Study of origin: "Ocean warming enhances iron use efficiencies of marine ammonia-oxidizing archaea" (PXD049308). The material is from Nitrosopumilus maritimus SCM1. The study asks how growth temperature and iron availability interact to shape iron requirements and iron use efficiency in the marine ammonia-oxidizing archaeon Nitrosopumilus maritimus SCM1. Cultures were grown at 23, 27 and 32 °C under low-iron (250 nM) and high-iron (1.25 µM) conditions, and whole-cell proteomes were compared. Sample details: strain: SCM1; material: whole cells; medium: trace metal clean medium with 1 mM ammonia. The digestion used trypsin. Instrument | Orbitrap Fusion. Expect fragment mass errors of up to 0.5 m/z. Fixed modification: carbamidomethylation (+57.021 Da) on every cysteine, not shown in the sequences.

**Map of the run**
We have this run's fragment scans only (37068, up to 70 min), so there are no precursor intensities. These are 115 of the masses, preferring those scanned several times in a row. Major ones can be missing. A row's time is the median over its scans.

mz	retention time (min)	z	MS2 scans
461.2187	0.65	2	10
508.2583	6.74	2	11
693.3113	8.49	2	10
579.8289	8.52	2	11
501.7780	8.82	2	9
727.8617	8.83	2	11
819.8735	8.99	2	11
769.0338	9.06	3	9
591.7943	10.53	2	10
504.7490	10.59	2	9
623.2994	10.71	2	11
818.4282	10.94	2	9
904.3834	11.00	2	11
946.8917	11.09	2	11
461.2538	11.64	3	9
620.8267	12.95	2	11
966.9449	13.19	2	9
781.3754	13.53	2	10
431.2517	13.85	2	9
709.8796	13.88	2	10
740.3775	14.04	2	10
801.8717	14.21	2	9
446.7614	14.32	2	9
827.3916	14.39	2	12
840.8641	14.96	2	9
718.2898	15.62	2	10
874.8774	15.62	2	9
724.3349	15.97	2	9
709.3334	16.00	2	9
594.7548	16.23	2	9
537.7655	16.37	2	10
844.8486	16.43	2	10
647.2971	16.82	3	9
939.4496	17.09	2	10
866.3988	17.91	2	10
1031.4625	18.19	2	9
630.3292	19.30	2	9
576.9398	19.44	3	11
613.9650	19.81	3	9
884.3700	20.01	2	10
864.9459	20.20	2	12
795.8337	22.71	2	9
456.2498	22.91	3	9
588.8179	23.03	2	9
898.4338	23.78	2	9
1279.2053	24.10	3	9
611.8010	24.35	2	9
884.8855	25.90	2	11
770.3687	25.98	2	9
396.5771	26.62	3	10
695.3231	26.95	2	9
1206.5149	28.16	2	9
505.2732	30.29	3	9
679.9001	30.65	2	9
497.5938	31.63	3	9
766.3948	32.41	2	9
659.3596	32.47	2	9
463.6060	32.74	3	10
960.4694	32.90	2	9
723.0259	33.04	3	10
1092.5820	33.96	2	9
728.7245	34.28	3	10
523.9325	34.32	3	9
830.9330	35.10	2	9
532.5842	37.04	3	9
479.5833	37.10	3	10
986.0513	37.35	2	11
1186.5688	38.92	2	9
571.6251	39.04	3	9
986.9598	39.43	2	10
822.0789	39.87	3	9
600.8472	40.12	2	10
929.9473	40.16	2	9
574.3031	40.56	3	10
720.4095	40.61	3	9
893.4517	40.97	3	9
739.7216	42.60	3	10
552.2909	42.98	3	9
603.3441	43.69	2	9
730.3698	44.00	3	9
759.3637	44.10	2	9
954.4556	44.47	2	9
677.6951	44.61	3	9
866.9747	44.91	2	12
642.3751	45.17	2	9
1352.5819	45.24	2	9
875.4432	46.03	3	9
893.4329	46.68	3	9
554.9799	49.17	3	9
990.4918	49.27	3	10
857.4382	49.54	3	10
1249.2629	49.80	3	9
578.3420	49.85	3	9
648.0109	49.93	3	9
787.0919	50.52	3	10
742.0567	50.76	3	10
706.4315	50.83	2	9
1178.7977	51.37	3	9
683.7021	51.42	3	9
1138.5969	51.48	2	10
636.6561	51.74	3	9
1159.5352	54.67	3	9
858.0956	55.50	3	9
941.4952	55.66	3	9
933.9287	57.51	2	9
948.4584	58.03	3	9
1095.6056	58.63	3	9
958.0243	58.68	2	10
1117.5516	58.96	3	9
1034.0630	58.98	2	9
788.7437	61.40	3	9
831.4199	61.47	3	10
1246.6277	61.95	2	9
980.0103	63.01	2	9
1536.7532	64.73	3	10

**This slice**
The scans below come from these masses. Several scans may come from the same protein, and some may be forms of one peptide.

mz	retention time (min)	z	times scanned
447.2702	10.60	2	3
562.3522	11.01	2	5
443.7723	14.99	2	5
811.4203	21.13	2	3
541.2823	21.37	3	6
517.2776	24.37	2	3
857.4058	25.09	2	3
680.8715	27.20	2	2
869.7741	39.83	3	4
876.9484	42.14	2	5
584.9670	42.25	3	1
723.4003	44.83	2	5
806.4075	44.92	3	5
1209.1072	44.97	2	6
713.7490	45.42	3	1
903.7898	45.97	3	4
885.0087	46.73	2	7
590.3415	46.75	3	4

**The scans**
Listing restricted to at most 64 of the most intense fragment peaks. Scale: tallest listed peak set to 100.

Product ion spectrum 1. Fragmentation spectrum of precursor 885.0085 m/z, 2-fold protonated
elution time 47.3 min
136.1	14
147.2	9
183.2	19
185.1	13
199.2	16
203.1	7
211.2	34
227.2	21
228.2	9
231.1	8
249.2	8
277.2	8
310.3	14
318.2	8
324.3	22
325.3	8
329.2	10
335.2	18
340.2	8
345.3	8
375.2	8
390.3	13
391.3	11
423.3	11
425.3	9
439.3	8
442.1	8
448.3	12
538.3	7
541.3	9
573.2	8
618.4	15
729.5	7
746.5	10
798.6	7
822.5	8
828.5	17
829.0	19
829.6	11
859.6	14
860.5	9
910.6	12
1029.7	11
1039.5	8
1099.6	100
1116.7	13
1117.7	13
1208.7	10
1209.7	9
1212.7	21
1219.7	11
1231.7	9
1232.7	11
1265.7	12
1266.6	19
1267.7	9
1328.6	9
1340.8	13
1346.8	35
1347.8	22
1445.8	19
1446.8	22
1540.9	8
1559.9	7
Leading candidate: LPIVDDSGIIQGLITSK (prob. 99%)
Protein: Inosine-5'-monophosphate dehydrogenase (guaB, A9A5Y7)
Ions assigned:
y(1)+: 147.2
a(2)+: 183.2
b(2)+: 211.2
y(3)-NH3+: 318.2
b(3)+: 324.3
y(3)+: 335.2
b(4)+: 423.3
y(4)+: 448.3
b(5)+: 538.3
y(6)+: 618.4
y(7)-NH3+: 729.5
y(7)+: 746.5
y(16)++: 828.5
y(8)+: 859.6
y(8)+ M+1: 860.5
b(9)+: 910.6
y(10)+: 1029.7
y(11)-NH3+: 1099.6
y(11)+: 1116.7
b(12)+: 1208.7
y(12)+: 1231.7
y(13)+: 1346.8
y(13)+ M+1: 1347.8
y(14)+: 1445.8
y(15)-H2O+: 1540.9

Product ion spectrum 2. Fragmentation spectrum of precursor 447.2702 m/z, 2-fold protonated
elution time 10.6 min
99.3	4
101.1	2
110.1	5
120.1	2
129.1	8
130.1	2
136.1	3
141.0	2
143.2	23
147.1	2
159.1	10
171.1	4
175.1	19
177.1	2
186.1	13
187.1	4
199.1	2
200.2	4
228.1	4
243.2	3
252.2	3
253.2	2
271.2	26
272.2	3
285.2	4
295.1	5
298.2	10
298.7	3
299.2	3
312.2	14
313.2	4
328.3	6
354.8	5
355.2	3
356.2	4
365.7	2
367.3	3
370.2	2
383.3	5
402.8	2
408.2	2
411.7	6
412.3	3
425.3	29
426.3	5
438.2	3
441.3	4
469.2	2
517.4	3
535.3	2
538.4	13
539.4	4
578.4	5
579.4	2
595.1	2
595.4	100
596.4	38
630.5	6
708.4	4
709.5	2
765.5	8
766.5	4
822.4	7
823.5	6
Leading candidate: AGGIGIIHR (prob. 99%)
Protein: Inosine-5'-monophosphate dehydrogenase (guaB, A9A5Y7)
Ions assigned:
a(2)+: 101.1
imm(H): 110.1
b(2)+: 129.1
y(1)+: 175.1
b(3)+: 186.1
a(4)+: 271.2
y(2)-NH3+: 295.1
y(5)++: 298.2
b(4)+: 299.2
y(2)+: 312.2
a(5)+: 328.3
y(6)++: 354.8
b(5)+: 356.2
y(7)++: 383.3
y(8)++: 411.7
y(3)+: 425.3
y(3)+ M+1: 426.3
a(6)+: 441.3
y(4)+: 538.4
y(4)+ M+1: 539.4
y(5)-NH3+: 578.4
y(5)-NH3+ M+1: 579.4
y(5)+: 595.4
y(5)+ M+1: 596.4
y(6)+: 708.4
y(6)+ M+1: 709.5
y(7)+: 765.5
y(7)+ M+1: 766.5
y(8)+: 822.4

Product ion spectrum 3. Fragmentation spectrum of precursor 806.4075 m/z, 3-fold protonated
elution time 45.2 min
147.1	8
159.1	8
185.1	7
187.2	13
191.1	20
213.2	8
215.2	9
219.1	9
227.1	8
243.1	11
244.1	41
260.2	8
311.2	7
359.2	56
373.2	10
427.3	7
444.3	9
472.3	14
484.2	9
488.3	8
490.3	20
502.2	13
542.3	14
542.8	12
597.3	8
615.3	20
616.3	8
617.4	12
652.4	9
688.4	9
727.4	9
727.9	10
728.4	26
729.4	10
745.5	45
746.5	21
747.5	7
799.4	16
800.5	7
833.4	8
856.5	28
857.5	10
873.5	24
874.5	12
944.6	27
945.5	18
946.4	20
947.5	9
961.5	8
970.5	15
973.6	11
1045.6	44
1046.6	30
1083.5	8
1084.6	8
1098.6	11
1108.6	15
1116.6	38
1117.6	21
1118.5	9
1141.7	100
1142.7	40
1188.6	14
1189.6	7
Leading candidate: AFPDCELIAGNIATAQGAEDLIK (prob. 99%)
Protein: Inosine-5'-monophosphate dehydrogenase (guaB, A9A5Y7)
Ions assigned:
y(1)+: 147.1
y(3)++: 187.2
a(2)+: 191.1
b(2)+: 219.1
y(2)+: 260.2
y(4)+: 488.3
y(12)++: 615.3
y(5)+: 617.4
y(6)+: 688.4
y(7)-H2O+ or y(15)-H2O++: 727.4
y(7)+: 745.5
y(7)+ M+1: 746.5
b(7)+: 833.4
y(8)-NH3+ or b(17)-H2O++: 856.5
y(8)+: 873.5
y(8)+ M+1: 874.5
y(9)+: 944.6
y(9)+ M+1: 945.5
b(8)+: 946.4
b(8)+ M+1: 947.5
y(10)+: 1045.6
y(11)-H2O+: 1098.6
y(11)+: 1116.6
y(11)+ M+1: 1117.6
b(11)+: 1188.6
b(11)+ M+1: 1189.6

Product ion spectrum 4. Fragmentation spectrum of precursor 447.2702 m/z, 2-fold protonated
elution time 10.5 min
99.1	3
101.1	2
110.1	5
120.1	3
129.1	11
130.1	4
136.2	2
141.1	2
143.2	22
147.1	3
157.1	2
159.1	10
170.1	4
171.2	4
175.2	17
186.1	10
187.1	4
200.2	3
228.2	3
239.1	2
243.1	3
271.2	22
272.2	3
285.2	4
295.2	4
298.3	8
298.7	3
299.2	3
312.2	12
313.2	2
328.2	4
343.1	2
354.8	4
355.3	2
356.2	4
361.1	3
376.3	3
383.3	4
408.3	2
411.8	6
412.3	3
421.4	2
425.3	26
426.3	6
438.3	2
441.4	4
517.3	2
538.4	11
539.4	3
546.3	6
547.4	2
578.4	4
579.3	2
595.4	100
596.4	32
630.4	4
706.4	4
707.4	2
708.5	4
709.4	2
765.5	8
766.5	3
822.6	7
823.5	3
Same precursor as scan 2 and at about the same time. The peaks in common include that scan's y(2)+, y(3)+, y(4)+, y(5)+, y(5)++, y(6)+, y(7)+ and y(8)+.
Leading candidate: AGGIGIIHR (prob. 99%)
Protein: Inosine-5'-monophosphate dehydrogenase (guaB, A9A5Y7)
Ions assigned:
a(2)+: 101.1
imm(H): 110.1
b(2)+: 129.1
y(1)-H2O+: 157.1
y(1)+: 175.2
b(3)+: 186.1
a(4)+: 271.2
y(2)-NH3+: 295.2
y(5)++: 298.3
b(4)+: 299.2
y(2)+: 312.2
a(5)+: 328.2
b(5)+: 356.2
y(3)-NH3+: 408.3
y(3)+: 425.3
y(3)+ M+1: 426.3
a(6)+: 441.4
y(4)+: 538.4
y(4)+ M+1: 539.4
y(5)-NH3+: 578.4
y(5)-NH3+ M+1: 579.3
y(5)+: 595.4
y(5)+ M+1: 596.4
y(6)+: 708.5
y(6)+ M+1: 709.4
y(7)+: 765.5
y(7)+ M+1: 766.5
y(8)+: 822.6
y(8)+ M+1: 823.5

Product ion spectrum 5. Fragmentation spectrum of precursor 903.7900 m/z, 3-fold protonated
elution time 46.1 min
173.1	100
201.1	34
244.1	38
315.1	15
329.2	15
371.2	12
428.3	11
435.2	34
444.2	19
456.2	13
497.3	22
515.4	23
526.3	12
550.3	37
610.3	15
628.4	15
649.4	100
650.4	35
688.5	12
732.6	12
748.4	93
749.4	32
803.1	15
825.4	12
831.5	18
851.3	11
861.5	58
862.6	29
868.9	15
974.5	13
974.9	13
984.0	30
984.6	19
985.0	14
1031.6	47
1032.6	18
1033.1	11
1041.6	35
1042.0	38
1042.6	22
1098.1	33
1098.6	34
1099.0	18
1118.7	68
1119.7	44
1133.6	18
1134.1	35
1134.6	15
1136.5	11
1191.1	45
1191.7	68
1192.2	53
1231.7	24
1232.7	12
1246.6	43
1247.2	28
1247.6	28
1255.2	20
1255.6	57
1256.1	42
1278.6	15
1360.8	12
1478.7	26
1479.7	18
Leading candidate: SIQDALDYAEDKEISGLLVVDSNSK (prob. 99%)
Protein: Inosine-5'-monophosphate dehydrogenase (guaB, A9A5Y7)
Ions assigned:
a(2)+: 173.1
b(2)+: 201.1
b(3)+: 329.2
y(4)+: 435.2
b(4)+: 444.2
b(5)-H2O+ or y(14)+++: 497.3
b(5)+: 515.4
y(5)+: 550.3
b(6)-H2O+: 610.3
b(6)+: 628.4
y(6)+: 649.4
y(6)+ M+1: 650.4
y(20)+++: 732.6
y(7)+: 748.4
y(7)+ M+1: 749.4
y(8)+: 861.5
y(8)+ M+1: 862.6
y(9)+: 974.5
y(18)++: 984.0
y(10)+: 1031.6
y(10)+ M+1: 1032.6
y(19)++: 1042.0
y(20)++: 1098.1
y(11)+: 1118.7
y(11)+ M+1: 1119.7
y(21)++: 1134.1
y(22)++: 1191.1
y(12)+: 1231.7
y(12)+ M+1: 1232.7
y(23)++: 1255.6
y(13)+: 1360.8
b(13)+: 1478.7
b(13)+ M+1: 1479.7

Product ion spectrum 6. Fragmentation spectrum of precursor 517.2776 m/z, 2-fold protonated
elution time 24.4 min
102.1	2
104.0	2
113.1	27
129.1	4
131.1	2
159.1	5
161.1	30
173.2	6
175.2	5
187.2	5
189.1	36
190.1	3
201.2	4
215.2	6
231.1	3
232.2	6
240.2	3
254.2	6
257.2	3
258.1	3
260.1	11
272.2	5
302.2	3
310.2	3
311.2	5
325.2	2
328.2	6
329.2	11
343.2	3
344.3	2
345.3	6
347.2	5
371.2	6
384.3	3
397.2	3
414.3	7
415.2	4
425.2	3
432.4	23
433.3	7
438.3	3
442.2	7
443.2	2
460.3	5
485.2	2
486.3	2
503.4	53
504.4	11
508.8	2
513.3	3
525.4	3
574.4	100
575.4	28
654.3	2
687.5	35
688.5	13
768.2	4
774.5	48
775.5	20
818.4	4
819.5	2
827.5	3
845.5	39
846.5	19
Leading candidate: GMASLAASIGR (prob. 99%)
Protein: Inosine-5'-monophosphate dehydrogenase (guaB, A9A5Y7)
Ions assigned:
imm(M): 104.0
a(2)+: 161.1
y(1)+: 175.2
b(2)+: 189.1
y(2)-NH3+: 215.2
b(3)+: 260.1
y(3)-NH3+: 328.2
b(4)-H2O+: 329.2
y(3)+: 345.3
b(4)+: 347.2
y(4)+: 432.4
y(4)+ M+1: 433.3
b(5)-H2O+: 442.2
b(5)-H2O+ M+1: 443.2
b(5)+: 460.3
y(5)-NH3+: 486.3
y(5)+: 503.4
y(5)+ M+1: 504.4
b(6)-H2O+: 513.3
y(6)+: 574.4
y(6)+ M+1: 575.4
y(7)+: 687.5
y(7)+ M+1: 688.5
y(8)+: 774.5
y(8)+ M+1: 775.5
y(9)-H2O+: 827.5
y(9)+: 845.5
y(9)+ M+1: 846.5

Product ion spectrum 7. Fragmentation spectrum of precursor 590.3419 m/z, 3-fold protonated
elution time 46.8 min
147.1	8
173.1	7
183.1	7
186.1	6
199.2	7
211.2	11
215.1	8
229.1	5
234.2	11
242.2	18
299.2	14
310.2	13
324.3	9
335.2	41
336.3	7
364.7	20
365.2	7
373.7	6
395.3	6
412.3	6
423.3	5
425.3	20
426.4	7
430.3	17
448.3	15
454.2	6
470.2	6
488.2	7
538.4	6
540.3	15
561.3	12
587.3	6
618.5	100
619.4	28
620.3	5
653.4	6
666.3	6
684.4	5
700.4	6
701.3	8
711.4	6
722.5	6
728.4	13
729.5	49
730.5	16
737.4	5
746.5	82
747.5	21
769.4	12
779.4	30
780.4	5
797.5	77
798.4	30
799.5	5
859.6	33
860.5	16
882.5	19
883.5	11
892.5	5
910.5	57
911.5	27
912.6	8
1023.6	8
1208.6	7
The same neutral mass as scan 1, at another charge and at about the same time. Shared peaks include scan 1's b(9)+, b(12)+, y(1)+, y(3)+, y(4)+, y(6)+, y(7)+ and y(8)+.
Leading candidate: LPIVDDSGIIQGLITSK (prob. 99%)
Protein: Inosine-5'-monophosphate dehydrogenase (guaB, A9A5Y7)
Ions assigned:
y(1)+: 147.1
a(2)+: 183.1
b(2)+: 211.2
y(2)+: 234.2
y(6)++: 310.2
b(3)+: 324.3
y(3)+: 335.2
b(4)+: 423.3
y(8)++ or y(4)-H2O+: 430.3
y(4)+: 448.3
b(5)+: 538.4
y(5)+: 561.3
y(6)+: 618.5
y(6)+ M+1: 619.4
b(6)+: 653.4
b(7)-H2O+: 722.5
y(7)-H2O+: 728.4
y(7)-NH3+: 729.5
y(7)-NH3+ M+1: 730.5
y(7)+: 746.5
y(7)+ M+1: 747.5
b(8)-H2O+: 779.4
b(8)-H2O+ M+1: 780.4
b(8)+: 797.5
b(8)+ M+1: 798.4
y(8)+: 859.6
y(8)+ M+1: 860.5
a(9)+: 882.5
b(9)-H2O+: 892.5
b(9)+: 910.5
b(9)+ M+1: 911.5
b(10)+: 1023.6
b(12)+: 1208.6

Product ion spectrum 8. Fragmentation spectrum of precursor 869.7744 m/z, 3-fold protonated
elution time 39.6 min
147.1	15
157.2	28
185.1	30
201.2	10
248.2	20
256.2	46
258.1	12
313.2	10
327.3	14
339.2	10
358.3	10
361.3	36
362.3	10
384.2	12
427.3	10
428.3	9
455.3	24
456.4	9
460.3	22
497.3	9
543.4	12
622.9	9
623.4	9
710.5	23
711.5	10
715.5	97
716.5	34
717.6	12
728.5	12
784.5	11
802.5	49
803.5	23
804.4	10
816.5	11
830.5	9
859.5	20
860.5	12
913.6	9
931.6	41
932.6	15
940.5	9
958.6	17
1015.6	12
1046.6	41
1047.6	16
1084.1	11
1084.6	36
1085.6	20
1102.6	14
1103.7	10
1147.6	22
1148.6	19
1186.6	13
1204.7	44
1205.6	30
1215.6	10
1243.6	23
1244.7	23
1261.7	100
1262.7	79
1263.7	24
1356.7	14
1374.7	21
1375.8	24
Leading candidate: ALAAGASSVMVGSMLGGTDESPGTVLTK (prob. 99%)
Protein: Inosine-5'-monophosphate dehydrogenase (guaB, A9A5Y7)
Ions assigned:
y(1)+: 147.1
a(2)+: 157.2
b(2)+: 185.1
y(2)+: 248.2
b(3)+: 256.2
b(4)+: 327.3
y(7)++: 358.3
y(3)+: 361.3
y(3)+ M+1: 362.3
b(5)+: 384.2
a(6)+: 427.3
b(6)+: 455.3
b(6)+ M+1: 456.4
y(4)+: 460.3
y(5)-H2O+: 543.4
b(9)-H2O+: 710.5
b(9)-H2O+ M+1: 711.5
y(7)+: 715.5
y(7)+ M+1: 716.5
b(9)+: 728.5
y(8)-H2O+: 784.5
y(8)+: 802.5
y(8)+ M+1: 803.5
y(17)-H2O++: 816.5
b(10)+: 859.5
b(10)+ M+1: 860.5
y(9)-H2O+: 913.6
y(9)+: 931.6
y(9)+ M+1: 932.6
y(19)++ or b(11)-H2O+: 940.5
b(11)+: 958.6
b(12)+: 1015.6
y(10)+: 1046.6
y(10)+ M+1: 1047.6
b(13)-H2O+: 1084.6
b(13)-H2O+ M+1: 1085.6
b(13)+: 1102.6
b(13)+ M+1: 1103.7
y(11)+: 1147.6
y(11)+ M+1: 1148.6
y(12)-H2O+: 1186.6
y(12)+: 1204.7
y(12)+ M+1: 1205.6
b(14)-H2O+: 1215.6
y(13)-H2O+: 1243.6
y(13)-NH3+: 1244.7
y(13)+: 1261.7
y(13)+ M+1: 1262.7
y(14)+: 1374.7

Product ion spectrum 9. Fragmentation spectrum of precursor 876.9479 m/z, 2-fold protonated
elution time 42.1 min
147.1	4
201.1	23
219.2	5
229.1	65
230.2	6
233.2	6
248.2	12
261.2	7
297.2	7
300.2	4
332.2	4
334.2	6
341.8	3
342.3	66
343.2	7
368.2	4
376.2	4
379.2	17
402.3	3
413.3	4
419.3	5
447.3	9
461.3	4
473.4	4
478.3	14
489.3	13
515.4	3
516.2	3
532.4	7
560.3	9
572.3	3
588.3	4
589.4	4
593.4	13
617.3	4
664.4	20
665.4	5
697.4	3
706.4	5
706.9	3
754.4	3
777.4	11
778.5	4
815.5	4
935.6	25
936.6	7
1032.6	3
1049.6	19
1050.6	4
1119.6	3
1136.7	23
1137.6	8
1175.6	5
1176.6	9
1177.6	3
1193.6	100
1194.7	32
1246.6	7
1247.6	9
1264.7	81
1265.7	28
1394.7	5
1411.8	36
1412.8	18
Leading candidate: DLLFAGSNGTIADVMTK (prob. 99%)
Protein: Inosine-5'-monophosphate dehydrogenase (guaB, A9A5Y7)
Ions assigned:
y(1)+: 147.1
a(2)+: 201.1
b(2)+: 229.1
y(2)+: 248.2
b(3)+: 342.3
y(3)+: 379.2
y(4)+: 478.3
b(4)+: 489.3
a(5)+: 532.4
b(5)+: 560.3
y(5)+: 593.4
b(6)+: 617.3
y(6)+: 664.4
y(6)+ M+1: 665.4
y(14)-H2O++: 697.4
y(14)++: 706.4
y(7)+: 777.4
y(7)+ M+1: 778.5
y(9)+: 935.6
y(9)+ M+1: 936.6
y(10)-NH3+: 1032.6
y(10)+: 1049.6
y(10)+ M+1: 1050.6
y(11)-NH3+: 1119.6
y(11)+: 1136.7
y(11)+ M+1: 1137.6
y(12)-H2O+: 1175.6
y(12)-NH3+: 1176.6
y(12)-NH3+ M+1: 1177.6
y(12)+: 1193.6
y(12)+ M+1: 1194.7
y(13)-H2O+: 1246.6
y(13)-NH3+ or a(13)+: 1247.6
y(13)+: 1264.7
y(13)+ M+1: 1265.7
y(14)-NH3+: 1394.7
y(14)+: 1411.8
y(14)+ M+1: 1412.8

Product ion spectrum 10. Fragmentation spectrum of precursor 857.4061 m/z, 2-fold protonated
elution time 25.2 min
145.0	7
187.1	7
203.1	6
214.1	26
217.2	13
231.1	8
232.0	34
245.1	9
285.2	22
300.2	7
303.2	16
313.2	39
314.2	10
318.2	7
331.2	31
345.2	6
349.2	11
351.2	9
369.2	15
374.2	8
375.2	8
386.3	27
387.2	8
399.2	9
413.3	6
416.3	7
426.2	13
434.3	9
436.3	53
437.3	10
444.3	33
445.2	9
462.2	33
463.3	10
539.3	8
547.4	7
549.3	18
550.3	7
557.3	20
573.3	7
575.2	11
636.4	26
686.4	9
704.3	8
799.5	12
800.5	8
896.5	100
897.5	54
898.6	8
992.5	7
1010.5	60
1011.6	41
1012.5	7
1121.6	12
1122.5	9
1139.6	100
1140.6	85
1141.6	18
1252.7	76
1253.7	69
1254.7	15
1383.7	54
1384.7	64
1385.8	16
Leading candidate: SGSVMIENPYSISSDK (prob. 99%)
Protein: Inosine-5'-monophosphate dehydrogenase (guaB, A9A5Y7)
Ions assigned:
b(2)+: 145.0
b(3)-H2O+: 214.1
b(3)+: 232.0
y(2)-NH3+: 245.1
a(4)+: 303.2
b(4)-H2O+: 313.2
b(4)+: 331.2
y(3)+: 349.2
a(5)+: 434.3
y(4)+: 436.3
y(4)+ M+1: 437.3
b(5)-H2O+: 444.3
b(5)-H2O+ M+1: 445.2
b(5)+: 462.2
b(5)+ M+1: 463.3
a(6)+: 547.4
y(5)+: 549.3
y(5)+ M+1: 550.3
b(6)-H2O+: 557.3
b(6)+: 575.2
y(6)+: 636.4
b(7)-H2O+: 686.4
b(7)+: 704.3
y(7)+: 799.5
y(8)+: 896.5
y(8)+ M+1: 897.5
y(9)-H2O+: 992.5
y(9)+: 1010.5
y(9)+ M+1: 1011.6
y(10)-H2O+: 1121.6
y(10)+: 1139.6
y(10)+ M+1: 1140.6
y(11)+: 1252.7
y(11)+ M+1: 1253.7
y(12)+: 1383.7

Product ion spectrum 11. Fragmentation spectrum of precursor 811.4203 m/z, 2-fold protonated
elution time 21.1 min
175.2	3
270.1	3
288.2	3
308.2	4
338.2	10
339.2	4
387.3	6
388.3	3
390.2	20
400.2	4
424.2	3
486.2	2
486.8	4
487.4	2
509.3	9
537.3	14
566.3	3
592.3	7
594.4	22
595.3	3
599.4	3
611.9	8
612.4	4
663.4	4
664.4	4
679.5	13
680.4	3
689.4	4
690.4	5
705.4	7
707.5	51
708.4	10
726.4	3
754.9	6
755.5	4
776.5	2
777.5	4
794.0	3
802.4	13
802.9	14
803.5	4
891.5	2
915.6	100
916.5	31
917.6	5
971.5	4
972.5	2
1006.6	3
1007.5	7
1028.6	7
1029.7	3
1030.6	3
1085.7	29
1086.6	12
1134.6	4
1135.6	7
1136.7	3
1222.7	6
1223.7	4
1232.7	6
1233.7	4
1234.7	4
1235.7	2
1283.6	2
Leading candidate: IGNDHGIPIISDGGTR (prob. 99%)
Protein: Inosine-5'-monophosphate dehydrogenase (guaB, A9A5Y7)
Ions assigned:
y(1)+: 175.2
y(4)+: 390.2
b(4)+: 400.2
a(5)+: 509.3
b(5)+: 537.3
a(6)+: 566.3
y(6)+: 592.3
b(6)+: 594.4
b(6)+ M+1: 595.3
y(12)++: 611.9
a(7)+: 679.5
b(7)-H2O+: 689.4
b(7)-NH3+: 690.4
y(7)+: 705.4
b(7)+: 707.5
b(7)+ M+1: 708.4
y(14)++: 726.4
y(15)++: 754.9
a(8)+: 776.5
parent-H2O++: 802.4
y(9)+: 915.6
y(9)+ M+1: 916.5
b(9)+: 917.6
y(10)+: 1028.6
y(10)+ M+1: 1029.7
y(11)+: 1085.7
y(11)+ M+1: 1086.6
y(12)+: 1222.7
y(12)+ M+1: 1223.7
b(12)+: 1232.7
b(12)+ M+1: 1233.7

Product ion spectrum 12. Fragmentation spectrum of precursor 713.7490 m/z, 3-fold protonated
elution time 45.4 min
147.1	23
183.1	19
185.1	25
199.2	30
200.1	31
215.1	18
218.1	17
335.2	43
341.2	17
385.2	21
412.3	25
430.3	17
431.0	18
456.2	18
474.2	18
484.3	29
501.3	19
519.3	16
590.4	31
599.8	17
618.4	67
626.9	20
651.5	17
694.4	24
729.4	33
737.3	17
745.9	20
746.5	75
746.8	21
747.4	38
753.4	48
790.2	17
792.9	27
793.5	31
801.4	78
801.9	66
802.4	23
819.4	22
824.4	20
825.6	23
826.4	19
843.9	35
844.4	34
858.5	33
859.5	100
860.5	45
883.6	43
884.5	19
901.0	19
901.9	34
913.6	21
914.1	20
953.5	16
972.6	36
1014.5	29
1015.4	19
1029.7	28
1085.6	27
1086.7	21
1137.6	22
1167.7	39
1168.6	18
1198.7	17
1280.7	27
Against scan 7, the neutral mass is about 370.22 Da heavier. Recurring here: that scan's y(1)+, y(3)+, y(6)+, y(7)+ and y(8)+. Moved by the same mass: that scan's b(3)+ to 694.4 (b(6)+ here), b(4)+ to 793.5 (b(7)+ here), b(8)+ to 1167.7 (b(11)+ here), b(9)+ to 1280.7 (b(12)+ here).
Leading candidate: IEKLPIVDDSGIIQGLITSK (prob. 99%)
Protein: Inosine-5'-monophosphate dehydrogenase (guaB, A9A5Y7)
Ions assigned:
y(1)+: 147.1
a(2)+: 215.1
y(3)+: 335.2
y(4)-H2O+ or y(8)++: 430.3
b(4)+: 484.3
y(6)+: 618.4
b(6)+: 694.4
y(7)+: 746.5
b(15)++: 790.2
b(7)+: 793.5
y(16)-H2O++: 819.4
y(8)+: 859.5
y(8)+ M+1: 860.5
b(18)++: 953.5
y(9)+: 972.6
y(10)+: 1029.7
b(11)+: 1167.7
b(11)+ M+1: 1168.6
b(12)+: 1280.7

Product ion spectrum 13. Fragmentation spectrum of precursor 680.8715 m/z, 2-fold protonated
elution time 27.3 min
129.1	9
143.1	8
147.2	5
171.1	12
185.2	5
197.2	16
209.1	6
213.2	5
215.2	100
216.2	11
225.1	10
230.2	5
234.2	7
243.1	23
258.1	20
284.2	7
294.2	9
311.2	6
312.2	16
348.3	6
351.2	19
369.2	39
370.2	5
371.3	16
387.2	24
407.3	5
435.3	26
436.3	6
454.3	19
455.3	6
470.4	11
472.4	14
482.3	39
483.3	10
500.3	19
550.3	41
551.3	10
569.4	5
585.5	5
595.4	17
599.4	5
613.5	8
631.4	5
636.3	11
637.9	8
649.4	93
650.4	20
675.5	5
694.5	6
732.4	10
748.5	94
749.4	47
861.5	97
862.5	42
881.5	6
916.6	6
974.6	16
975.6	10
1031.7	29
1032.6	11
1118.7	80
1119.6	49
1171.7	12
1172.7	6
Compared with scan 5, this peptide measures about 1348.62 Da lighter. Shared peaks include scan 5's y(4)+, y(5)+, y(6)+, y(7)+, y(8)+, y(9)+, y(10)+ and y(11)+.
Leading candidate: EISGLLVVDSNSK (prob. 99%)
Protein: Inosine-5'-monophosphate dehydrogenase (guaB, A9A5Y7)
Ions assigned:
y(1)-H2O+: 129.1
y(1)+: 147.2
a(2)+: 215.2
b(2)-H2O+: 225.1
y(2)+: 234.2
b(2)+: 243.1
b(3)-H2O+: 312.2
y(3)+: 348.3
b(4)-H2O+: 369.2
b(4)+: 387.2
y(4)+: 435.3
y(4)+ M+1: 436.3
a(5)+: 472.4
b(5)-H2O+: 482.3
b(5)-H2O+ M+1: 483.3
b(5)+: 500.3
y(5)+: 550.3
y(5)+ M+1: 551.3
a(6)+: 585.5
b(6)-H2O+: 595.4
b(6)+: 613.5
y(6)-H2O+: 631.4
y(6)+: 649.4
y(6)+ M+1: 650.4
b(7)-H2O+: 694.5
y(7)+: 748.5
y(7)+ M+1: 749.4
y(8)+: 861.5
y(8)+ M+1: 862.5
y(9)+: 974.6
y(9)+ M+1: 975.6
y(10)+: 1031.7
y(10)+ M+1: 1032.6
y(11)+: 1118.7
y(11)+ M+1: 1119.6

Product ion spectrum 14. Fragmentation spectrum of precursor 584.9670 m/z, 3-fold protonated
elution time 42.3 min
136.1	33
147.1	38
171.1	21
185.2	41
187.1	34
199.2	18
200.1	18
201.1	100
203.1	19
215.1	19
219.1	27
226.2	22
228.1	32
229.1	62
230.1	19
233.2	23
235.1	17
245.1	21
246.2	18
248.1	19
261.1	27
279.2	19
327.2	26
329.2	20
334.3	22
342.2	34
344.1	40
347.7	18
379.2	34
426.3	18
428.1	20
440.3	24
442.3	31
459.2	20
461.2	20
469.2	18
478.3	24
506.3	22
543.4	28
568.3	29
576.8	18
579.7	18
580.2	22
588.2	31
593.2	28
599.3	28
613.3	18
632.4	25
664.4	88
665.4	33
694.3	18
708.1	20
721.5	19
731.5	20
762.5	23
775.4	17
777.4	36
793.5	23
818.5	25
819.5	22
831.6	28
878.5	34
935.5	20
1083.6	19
Same neutral mass as scan 9, in a different charge state and at about the same time. Recurring here: that scan's y(1)+, y(2)+, y(3)+, y(4)+, y(5)+, y(6)+, y(7)+ and y(9)+.
Leading candidate: DLLFAGSNGTIADVMTK (prob. 99%)
Protein: Inosine-5'-monophosphate dehydrogenase (guaB, A9A5Y7)
Ions assigned:
y(1)+: 147.1
a(2)+: 201.1
b(2)+: 229.1
y(2)+: 248.1
b(3)+: 342.2
y(3)+: 379.2
y(4)-NH3+ or a(4)+: 461.2
y(4)+: 478.3
y(5)+: 593.2
b(6)-H2O+: 599.3
y(6)+: 664.4
y(6)+ M+1: 665.4
y(7)+: 777.4
b(8)+: 818.5
y(8)+: 878.5
y(9)+: 935.5

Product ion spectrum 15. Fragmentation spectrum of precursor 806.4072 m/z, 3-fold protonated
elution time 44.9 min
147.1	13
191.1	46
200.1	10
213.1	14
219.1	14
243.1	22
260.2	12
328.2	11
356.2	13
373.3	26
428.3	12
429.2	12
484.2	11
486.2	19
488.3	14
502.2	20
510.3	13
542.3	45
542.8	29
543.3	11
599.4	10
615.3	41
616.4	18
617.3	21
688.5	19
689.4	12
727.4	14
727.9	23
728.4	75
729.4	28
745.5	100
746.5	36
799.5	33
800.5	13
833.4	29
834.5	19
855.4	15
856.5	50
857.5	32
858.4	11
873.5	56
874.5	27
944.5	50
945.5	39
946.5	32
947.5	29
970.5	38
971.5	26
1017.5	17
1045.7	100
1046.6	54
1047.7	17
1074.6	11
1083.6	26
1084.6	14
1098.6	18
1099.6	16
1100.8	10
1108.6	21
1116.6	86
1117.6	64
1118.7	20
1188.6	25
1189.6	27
The same precursor as scan 3 and at about the same time. Shared peaks include scan 3's y(5)+, y(6)+, y(7)+, y(8)+, y(9)+, y(10)+, y(11)+ and y(12)++.
Leading candidate: AFPDCELIAGNIATAQGAEDLIK (prob. 99%)
Protein: Inosine-5'-monophosphate dehydrogenase (guaB, A9A5Y7)
Ions assigned:
y(1)+: 147.1
a(2)+: 191.1
b(2)+: 219.1
y(2)+: 260.2
y(3)+ or y(7)++: 373.3
y(4)+: 488.3
y(5)-H2O+: 599.4
y(12)++: 615.3
y(5)+: 617.3
y(6)+: 688.5
y(7)-H2O+ or y(15)-H2O++: 727.4
b(14)-H2O++ or y(7)-NH3+: 728.4
y(7)+: 745.5
y(7)+ M+1: 746.5
b(7)+: 833.4
b(7)+ M+1: 834.5
b(17)-H2O++ or y(8)-NH3+: 856.5
y(8)+: 873.5
y(8)+ M+1: 874.5
y(9)+: 944.5
y(9)+ M+1: 945.5
b(9)+: 1017.5
y(10)+: 1045.7
y(10)+ M+1: 1046.6
b(10)+: 1074.6
y(11)-H2O+: 1098.6
y(11)-H2O+ M+1: 1099.6
y(11)+: 1116.6
y(11)+ M+1: 1117.6
b(11)+: 1188.6

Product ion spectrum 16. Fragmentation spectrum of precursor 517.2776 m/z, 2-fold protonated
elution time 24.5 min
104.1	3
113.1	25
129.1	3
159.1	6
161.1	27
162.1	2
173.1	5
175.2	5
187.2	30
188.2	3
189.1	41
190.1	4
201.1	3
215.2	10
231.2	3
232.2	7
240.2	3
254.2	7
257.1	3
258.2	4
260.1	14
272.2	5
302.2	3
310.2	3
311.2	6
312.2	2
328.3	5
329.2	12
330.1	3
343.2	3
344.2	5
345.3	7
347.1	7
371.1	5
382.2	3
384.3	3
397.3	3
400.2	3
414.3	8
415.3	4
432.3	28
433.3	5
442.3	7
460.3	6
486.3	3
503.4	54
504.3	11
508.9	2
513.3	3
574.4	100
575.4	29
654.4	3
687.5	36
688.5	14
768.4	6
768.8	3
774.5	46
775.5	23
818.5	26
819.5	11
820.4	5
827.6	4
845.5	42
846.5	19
Same precursor as scan 6 and at about the same time. The peaks in common include scan 6's y(1)+, y(3)+, y(4)+, y(5)+, y(6)+, y(7)+, y(8)+ and y(9)+.
Leading candidate: GMASLAASIGR (prob. 99%)
Protein: Inosine-5'-monophosphate dehydrogenase (guaB, A9A5Y7)
Ions assigned:
imm(M): 104.1
a(2)+: 161.1
y(1)+: 175.2
b(2)+: 189.1
y(2)-NH3+: 215.2
b(3)+: 260.1
y(3)-NH3+: 328.3
b(4)-H2O+: 329.2
y(7)++: 344.2
y(3)+: 345.3
b(4)+: 347.1
y(4)-H2O+ or y(9)-H2O++: 414.3
y(4)+: 432.3
y(4)+ M+1: 433.3
b(5)-H2O+: 442.3
b(5)+: 460.3
y(5)-NH3+: 486.3
y(5)+: 503.4
y(5)+ M+1: 504.3
b(6)-H2O+: 513.3
y(6)+: 574.4
y(6)+ M+1: 575.4
y(7)+: 687.5
y(7)+ M+1: 688.5
y(8)+: 774.5
y(8)+ M+1: 775.5
y(9)-H2O+: 827.6
y(9)+: 845.5
y(9)+ M+1: 846.5

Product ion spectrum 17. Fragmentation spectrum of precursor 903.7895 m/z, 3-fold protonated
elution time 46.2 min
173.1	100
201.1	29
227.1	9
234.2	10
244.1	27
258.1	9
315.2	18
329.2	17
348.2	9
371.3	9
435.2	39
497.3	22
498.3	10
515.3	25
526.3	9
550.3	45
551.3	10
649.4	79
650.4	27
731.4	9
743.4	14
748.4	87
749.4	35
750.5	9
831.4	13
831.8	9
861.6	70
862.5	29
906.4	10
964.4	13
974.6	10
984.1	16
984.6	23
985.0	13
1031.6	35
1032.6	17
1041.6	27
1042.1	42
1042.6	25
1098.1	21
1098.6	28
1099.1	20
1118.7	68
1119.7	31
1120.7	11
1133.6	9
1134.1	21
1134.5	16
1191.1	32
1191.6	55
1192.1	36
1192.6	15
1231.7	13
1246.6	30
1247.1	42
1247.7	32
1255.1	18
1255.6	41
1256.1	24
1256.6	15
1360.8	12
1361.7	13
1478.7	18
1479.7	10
The same precursor as scan 5 and at about the same time. Shared peaks include scan 5's y(12)+, y(13)+, y(18)++, y(19)++, y(20)++, y(21)++, y(22)++ and y(23)++.
Leading candidate: SIQDALDYAEDKEISGLLVVDSNSK (prob. 99%)
Protein: Inosine-5'-monophosphate dehydrogenase (guaB, A9A5Y7)
Ions assigned:
a(2)+: 173.1
b(2)+: 201.1
y(2)+: 234.2
b(3)+: 329.2
y(3)+: 348.2
y(4)+: 435.2
b(5)-H2O+ or y(14)+++: 497.3
b(5)+: 515.3
y(5)+: 550.3
y(5)+ M+1: 551.3
y(6)+: 649.4
y(6)+ M+1: 650.4
b(7)+: 743.4
y(7)+: 748.4
y(7)+ M+1: 749.4
y(8)+: 861.6
y(8)+ M+1: 862.5
b(8)+: 906.4
y(9)+: 974.6
y(18)++: 984.1
y(10)+: 1031.6
y(10)+ M+1: 1032.6
y(19)++: 1041.6
y(20)++: 1098.1
y(11)+: 1118.7
y(11)+ M+1: 1119.7
y(21)++: 1133.6
y(22)++: 1191.1
y(12)+: 1231.7
y(23)++: 1255.1
y(13)+: 1360.8
y(13)+ M+1: 1361.7
b(13)+: 1478.7
b(13)+ M+1: 1479.7

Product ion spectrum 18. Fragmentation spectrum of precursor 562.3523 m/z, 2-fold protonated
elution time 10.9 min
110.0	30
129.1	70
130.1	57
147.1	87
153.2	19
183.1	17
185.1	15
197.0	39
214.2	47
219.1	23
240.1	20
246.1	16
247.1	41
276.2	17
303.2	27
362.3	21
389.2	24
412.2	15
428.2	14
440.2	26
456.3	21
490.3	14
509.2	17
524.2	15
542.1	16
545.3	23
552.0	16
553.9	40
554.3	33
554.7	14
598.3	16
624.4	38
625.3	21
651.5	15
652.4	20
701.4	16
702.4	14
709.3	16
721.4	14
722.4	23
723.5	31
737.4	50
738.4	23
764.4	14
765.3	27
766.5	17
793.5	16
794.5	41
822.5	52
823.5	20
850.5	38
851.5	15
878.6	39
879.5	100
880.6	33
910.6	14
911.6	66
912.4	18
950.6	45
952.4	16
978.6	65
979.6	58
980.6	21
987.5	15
Leading candidate: GRPLVGAAVGVK (prob. 99%)
Protein: Inosine-5'-monophosphate dehydrogenase (guaB, A9A5Y7)
Ions assigned:
y(1)-H2O+: 129.1
y(1)+: 147.1
b(2)-NH3+: 197.0
b(2)+: 214.2
y(2)+: 246.1
y(3)+: 303.2
b(7)+: 651.5
b(8)+: 722.4
b(10)+: 878.6
y(10)+: 910.6

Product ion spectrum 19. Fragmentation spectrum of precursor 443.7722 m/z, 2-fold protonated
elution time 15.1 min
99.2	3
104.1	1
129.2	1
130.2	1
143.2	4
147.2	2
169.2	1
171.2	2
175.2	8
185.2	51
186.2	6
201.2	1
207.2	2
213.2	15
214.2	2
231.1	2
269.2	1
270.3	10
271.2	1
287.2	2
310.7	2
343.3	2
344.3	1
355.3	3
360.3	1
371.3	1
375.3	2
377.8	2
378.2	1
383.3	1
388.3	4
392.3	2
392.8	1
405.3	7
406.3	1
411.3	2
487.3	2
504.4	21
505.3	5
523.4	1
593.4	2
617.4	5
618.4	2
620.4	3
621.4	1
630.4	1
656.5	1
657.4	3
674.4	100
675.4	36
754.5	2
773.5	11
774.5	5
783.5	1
Leading candidate: LVGIVTER (prob. 99%)
Protein: Inosine-5'-monophosphate dehydrogenase (guaB, A9A5Y7)
Ions assigned:
y(1)+: 175.2
a(2)+: 185.2
b(2)+: 213.2
b(3)+: 270.3
a(4)+: 355.3
y(3)-NH3+: 388.3
y(3)+: 405.3
y(3)+ M+1: 406.3
y(4)+: 504.4
y(4)+ M+1: 505.3
y(5)+: 617.4
y(5)+ M+1: 618.4
y(6)-NH3+: 657.4
y(6)+: 674.4
y(6)+ M+1: 675.4
y(7)+: 773.5
y(7)+ M+1: 774.5

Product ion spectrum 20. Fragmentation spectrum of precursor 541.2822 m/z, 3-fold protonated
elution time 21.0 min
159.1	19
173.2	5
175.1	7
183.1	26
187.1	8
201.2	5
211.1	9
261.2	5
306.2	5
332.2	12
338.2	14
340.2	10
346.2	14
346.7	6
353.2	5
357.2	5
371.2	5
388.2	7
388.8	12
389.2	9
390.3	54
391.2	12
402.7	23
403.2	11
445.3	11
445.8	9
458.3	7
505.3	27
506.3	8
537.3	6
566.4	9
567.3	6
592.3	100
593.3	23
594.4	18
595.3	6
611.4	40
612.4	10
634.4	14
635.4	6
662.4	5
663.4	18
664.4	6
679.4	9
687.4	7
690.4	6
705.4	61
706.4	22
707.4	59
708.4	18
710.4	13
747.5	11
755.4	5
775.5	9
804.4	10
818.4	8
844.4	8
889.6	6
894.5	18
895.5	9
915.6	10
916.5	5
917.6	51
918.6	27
The same neutral mass as scan 11, at another charge and at about the same time. Shared peaks include that scan's b(5)+, b(7)+, b(9)+, y(1)+, y(4)+, y(6)+, y(7)+ and y(9)+.
Leading candidate: IGNDHGIPIISDGGTR (prob. 99%)
Protein: Inosine-5'-monophosphate dehydrogenase (guaB, A9A5Y7)
Ions assigned:
y(1)+: 175.1
y(7)++: 353.2
y(4)+: 390.3
y(4)+ M+1: 391.2
b(8)++: 402.7
y(9)++: 458.3
y(5)+: 505.3
y(5)+ M+1: 506.3
b(5)+: 537.3
a(6)+: 566.4
y(6)+: 592.3
y(6)+ M+1: 593.3
a(7)+: 679.4
y(7)-H2O+: 687.4
b(7)-NH3+: 690.4
y(7)+: 705.4
y(7)+ M+1: 706.4
b(7)+: 707.4
b(7)+ M+1: 708.4
b(8)+: 804.4
y(8)+: 818.4
y(9)+: 915.6
y(9)+ M+1: 916.5
b(9)+: 917.6
b(9)+ M+1: 918.6

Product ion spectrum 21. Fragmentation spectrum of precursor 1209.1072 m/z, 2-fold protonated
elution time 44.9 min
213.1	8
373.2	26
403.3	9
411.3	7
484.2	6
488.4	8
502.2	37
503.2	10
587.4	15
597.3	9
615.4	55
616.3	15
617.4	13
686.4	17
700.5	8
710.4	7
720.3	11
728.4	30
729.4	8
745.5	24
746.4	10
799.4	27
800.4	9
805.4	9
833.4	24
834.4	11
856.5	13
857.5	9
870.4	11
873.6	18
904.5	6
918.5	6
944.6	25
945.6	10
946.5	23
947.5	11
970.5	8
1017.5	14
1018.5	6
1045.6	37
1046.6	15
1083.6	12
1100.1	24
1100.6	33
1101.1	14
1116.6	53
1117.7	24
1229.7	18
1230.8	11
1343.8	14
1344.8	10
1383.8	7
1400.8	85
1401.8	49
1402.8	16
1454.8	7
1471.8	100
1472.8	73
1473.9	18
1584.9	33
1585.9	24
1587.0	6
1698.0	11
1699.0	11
Same neutral mass as scan 15, at another charge and at about the same time. Recurring here: scan 15's y(4)+, y(5)+, y(7)+, y(8)+, y(9)+, y(10)+, y(11)+ and y(12)++.
Leading candidate: AFPDCELIAGNIATAQGAEDLIK (prob. 99%)
Protein: Inosine-5'-monophosphate dehydrogenase (guaB, A9A5Y7)
Ions assigned:
y(3)+: 373.2
a(4)+: 403.3
y(4)+: 488.4
y(12)++: 615.4
y(5)+: 617.4
b(6)+: 720.3
y(7)-NH3+: 728.4
y(7)-NH3+ M+1: 729.4
y(7)+: 745.5
y(7)+ M+1: 746.4
a(7)+: 805.4
b(7)+: 833.4
b(7)+ M+1: 834.4
y(8)-NH3+: 856.5
y(8)-NH3+ M+1: 857.5
y(8)+: 873.6
a(8)+: 918.5
y(9)+: 944.6
y(9)+ M+1: 945.6
b(8)+: 946.5
b(8)+ M+1: 947.5
b(9)+: 1017.5
b(9)+ M+1: 1018.5
y(10)+: 1045.6
y(21)++: 1100.1
y(11)+: 1116.6
y(11)+ M+1: 1117.7
y(12)+: 1229.7
y(12)+ M+1: 1230.8
y(13)+: 1343.8
y(13)+ M+1: 1344.8
y(14)-NH3+: 1383.8
y(14)+: 1400.8
y(14)+ M+1: 1401.8
y(15)-NH3+: 1454.8
y(15)+: 1471.8
y(15)+ M+1: 1472.8
y(16)+: 1584.9
y(16)+ M+1: 1585.9
y(17)+: 1698.0
y(17)+ M+1: 1699.0

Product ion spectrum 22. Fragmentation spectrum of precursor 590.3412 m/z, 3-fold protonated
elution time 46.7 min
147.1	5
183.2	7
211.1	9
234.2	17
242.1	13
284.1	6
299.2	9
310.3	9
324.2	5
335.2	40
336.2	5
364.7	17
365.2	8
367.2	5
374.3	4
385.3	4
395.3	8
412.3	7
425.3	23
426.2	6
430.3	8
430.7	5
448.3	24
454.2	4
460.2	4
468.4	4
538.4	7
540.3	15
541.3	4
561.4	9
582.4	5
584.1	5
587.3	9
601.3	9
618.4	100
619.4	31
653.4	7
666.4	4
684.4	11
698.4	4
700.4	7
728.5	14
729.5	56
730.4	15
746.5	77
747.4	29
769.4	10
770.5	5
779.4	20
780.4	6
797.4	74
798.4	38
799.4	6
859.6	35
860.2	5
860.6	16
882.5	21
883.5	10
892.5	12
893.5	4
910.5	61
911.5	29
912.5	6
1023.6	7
The same neutral mass as scan 1, at another charge. Shared peaks include scan 1's b(5)+, b(9)+, y(1)+, y(3)+, y(4)+, y(6)+, y(7)+ and y(8)+.
Leading candidate: LPIVDDSGIIQGLITSK (prob. 99%)
Protein: Inosine-5'-monophosphate dehydrogenase (guaB, A9A5Y7)
Ions assigned:
y(1)+: 147.1
a(2)+: 183.2
b(2)+: 211.1
y(2)+: 234.2
b(3)+: 324.2
y(3)+: 335.2
a(4)+: 395.3
y(4)+: 448.3
b(5)+: 538.4
y(5)+: 561.4
y(6)+: 618.4
y(6)+ M+1: 619.4
b(6)+: 653.4
y(7)-H2O+: 728.5
y(7)-NH3+: 729.5
y(7)-NH3+ M+1: 730.4
y(7)+: 746.5
y(7)+ M+1: 747.4
b(8)-H2O+: 779.4
b(8)-H2O+ M+1: 780.4
b(8)+: 797.4
b(8)+ M+1: 798.4
y(8)+: 859.6
b(9)+: 910.5
b(9)+ M+1: 911.5
b(10)+: 1023.6

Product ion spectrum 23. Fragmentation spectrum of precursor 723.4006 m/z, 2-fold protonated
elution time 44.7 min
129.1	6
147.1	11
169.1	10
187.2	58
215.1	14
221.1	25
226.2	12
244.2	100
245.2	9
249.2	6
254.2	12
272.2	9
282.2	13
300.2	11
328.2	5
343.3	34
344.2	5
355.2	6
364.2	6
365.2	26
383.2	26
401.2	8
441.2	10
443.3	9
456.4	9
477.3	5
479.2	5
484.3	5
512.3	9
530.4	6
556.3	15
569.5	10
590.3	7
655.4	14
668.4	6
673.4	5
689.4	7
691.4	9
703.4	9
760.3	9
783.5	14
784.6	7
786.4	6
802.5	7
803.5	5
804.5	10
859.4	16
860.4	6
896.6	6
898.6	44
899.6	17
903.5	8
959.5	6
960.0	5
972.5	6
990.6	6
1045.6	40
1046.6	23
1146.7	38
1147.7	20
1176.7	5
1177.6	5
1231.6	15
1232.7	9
Leading candidate: EGLTFDDVLLVPK (prob. 99%)
Protein: Inosine-5'-monophosphate dehydrogenase (guaB, A9A5Y7)
Ions assigned:
y(1)-H2O+: 129.1
y(1)+: 147.1
b(2)-H2O+: 169.1
b(2)+: 187.2
y(2)-H2O+: 226.2
y(2)+: 244.2
a(3)+: 272.2
b(3)-H2O+: 282.2
b(3)+: 300.2
y(3)+: 343.3
b(4)-H2O+: 383.2
b(4)+: 401.2
y(4)+: 456.4
b(5)-H2O+: 530.4
y(5)+: 569.5
y(6)+: 668.4
b(7)-H2O+: 760.3
y(7)+: 783.5
y(7)+ M+1: 784.6
b(8)-H2O+: 859.4
b(8)-H2O+ M+1: 860.4
y(8)+: 898.6
y(8)+ M+1: 899.6
b(9)-H2O+: 972.5
b(9)+: 990.6
y(9)+: 1045.6
y(9)+ M+1: 1046.6
y(10)+: 1146.7
y(10)+ M+1: 1147.7

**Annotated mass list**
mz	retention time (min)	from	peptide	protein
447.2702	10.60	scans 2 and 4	AGGIGIIHR	guaB
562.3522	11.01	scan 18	GRPLVGAAVGVK	guaB
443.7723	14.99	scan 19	LVGIVTER	guaB
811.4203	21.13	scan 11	IGNDHGIPIISDGGTR	guaB
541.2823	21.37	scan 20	IGNDHGIPIISDGGTR	guaB
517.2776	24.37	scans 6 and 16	GMASLAASIGR	guaB
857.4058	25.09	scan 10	SGSVMIENPYSISSDK	guaB
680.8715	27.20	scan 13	EISGLLVVDSNSK	guaB
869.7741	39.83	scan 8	ALAAGASSVMVGSMLGGTDESPGTVLTK	guaB
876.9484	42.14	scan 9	DLLFAGSNGTIADVMTK	guaB
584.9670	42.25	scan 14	DLLFAGSNGTIADVMTK	guaB
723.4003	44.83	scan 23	EGLTFDDVLLVPK	guaB
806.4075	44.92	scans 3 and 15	AFPDCELIAGNIATAQGAEDLIK	guaB
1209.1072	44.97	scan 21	AFPDCELIAGNIATAQGAEDLIK	guaB
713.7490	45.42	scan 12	IEKLPIVDDSGIIQGLITSK	guaB
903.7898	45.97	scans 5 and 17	SIQDALDYAEDKEISGLLVVDSNSK	guaB
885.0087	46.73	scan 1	LPIVDDSGIIQGLITSK	guaB
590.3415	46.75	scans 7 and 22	LPIVDDSGIIQGLITSK	guaB

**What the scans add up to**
- Scans 1, 2, 3, 4, 5, 6, 7, 8, 9, 10, 11, 12, 13, 14, 15, 16, 17, 18, 19, 20, 21, 22 and 23: 14 peptides of Inosine-5'-monophosphate dehydrogenase (guaB, A9A5Y7). These scans cover residues 5-17, 63-71, 88-153, 176-195, 212-223, 263-285, 323-338, 346-373 and 383-393 of its 476 residues.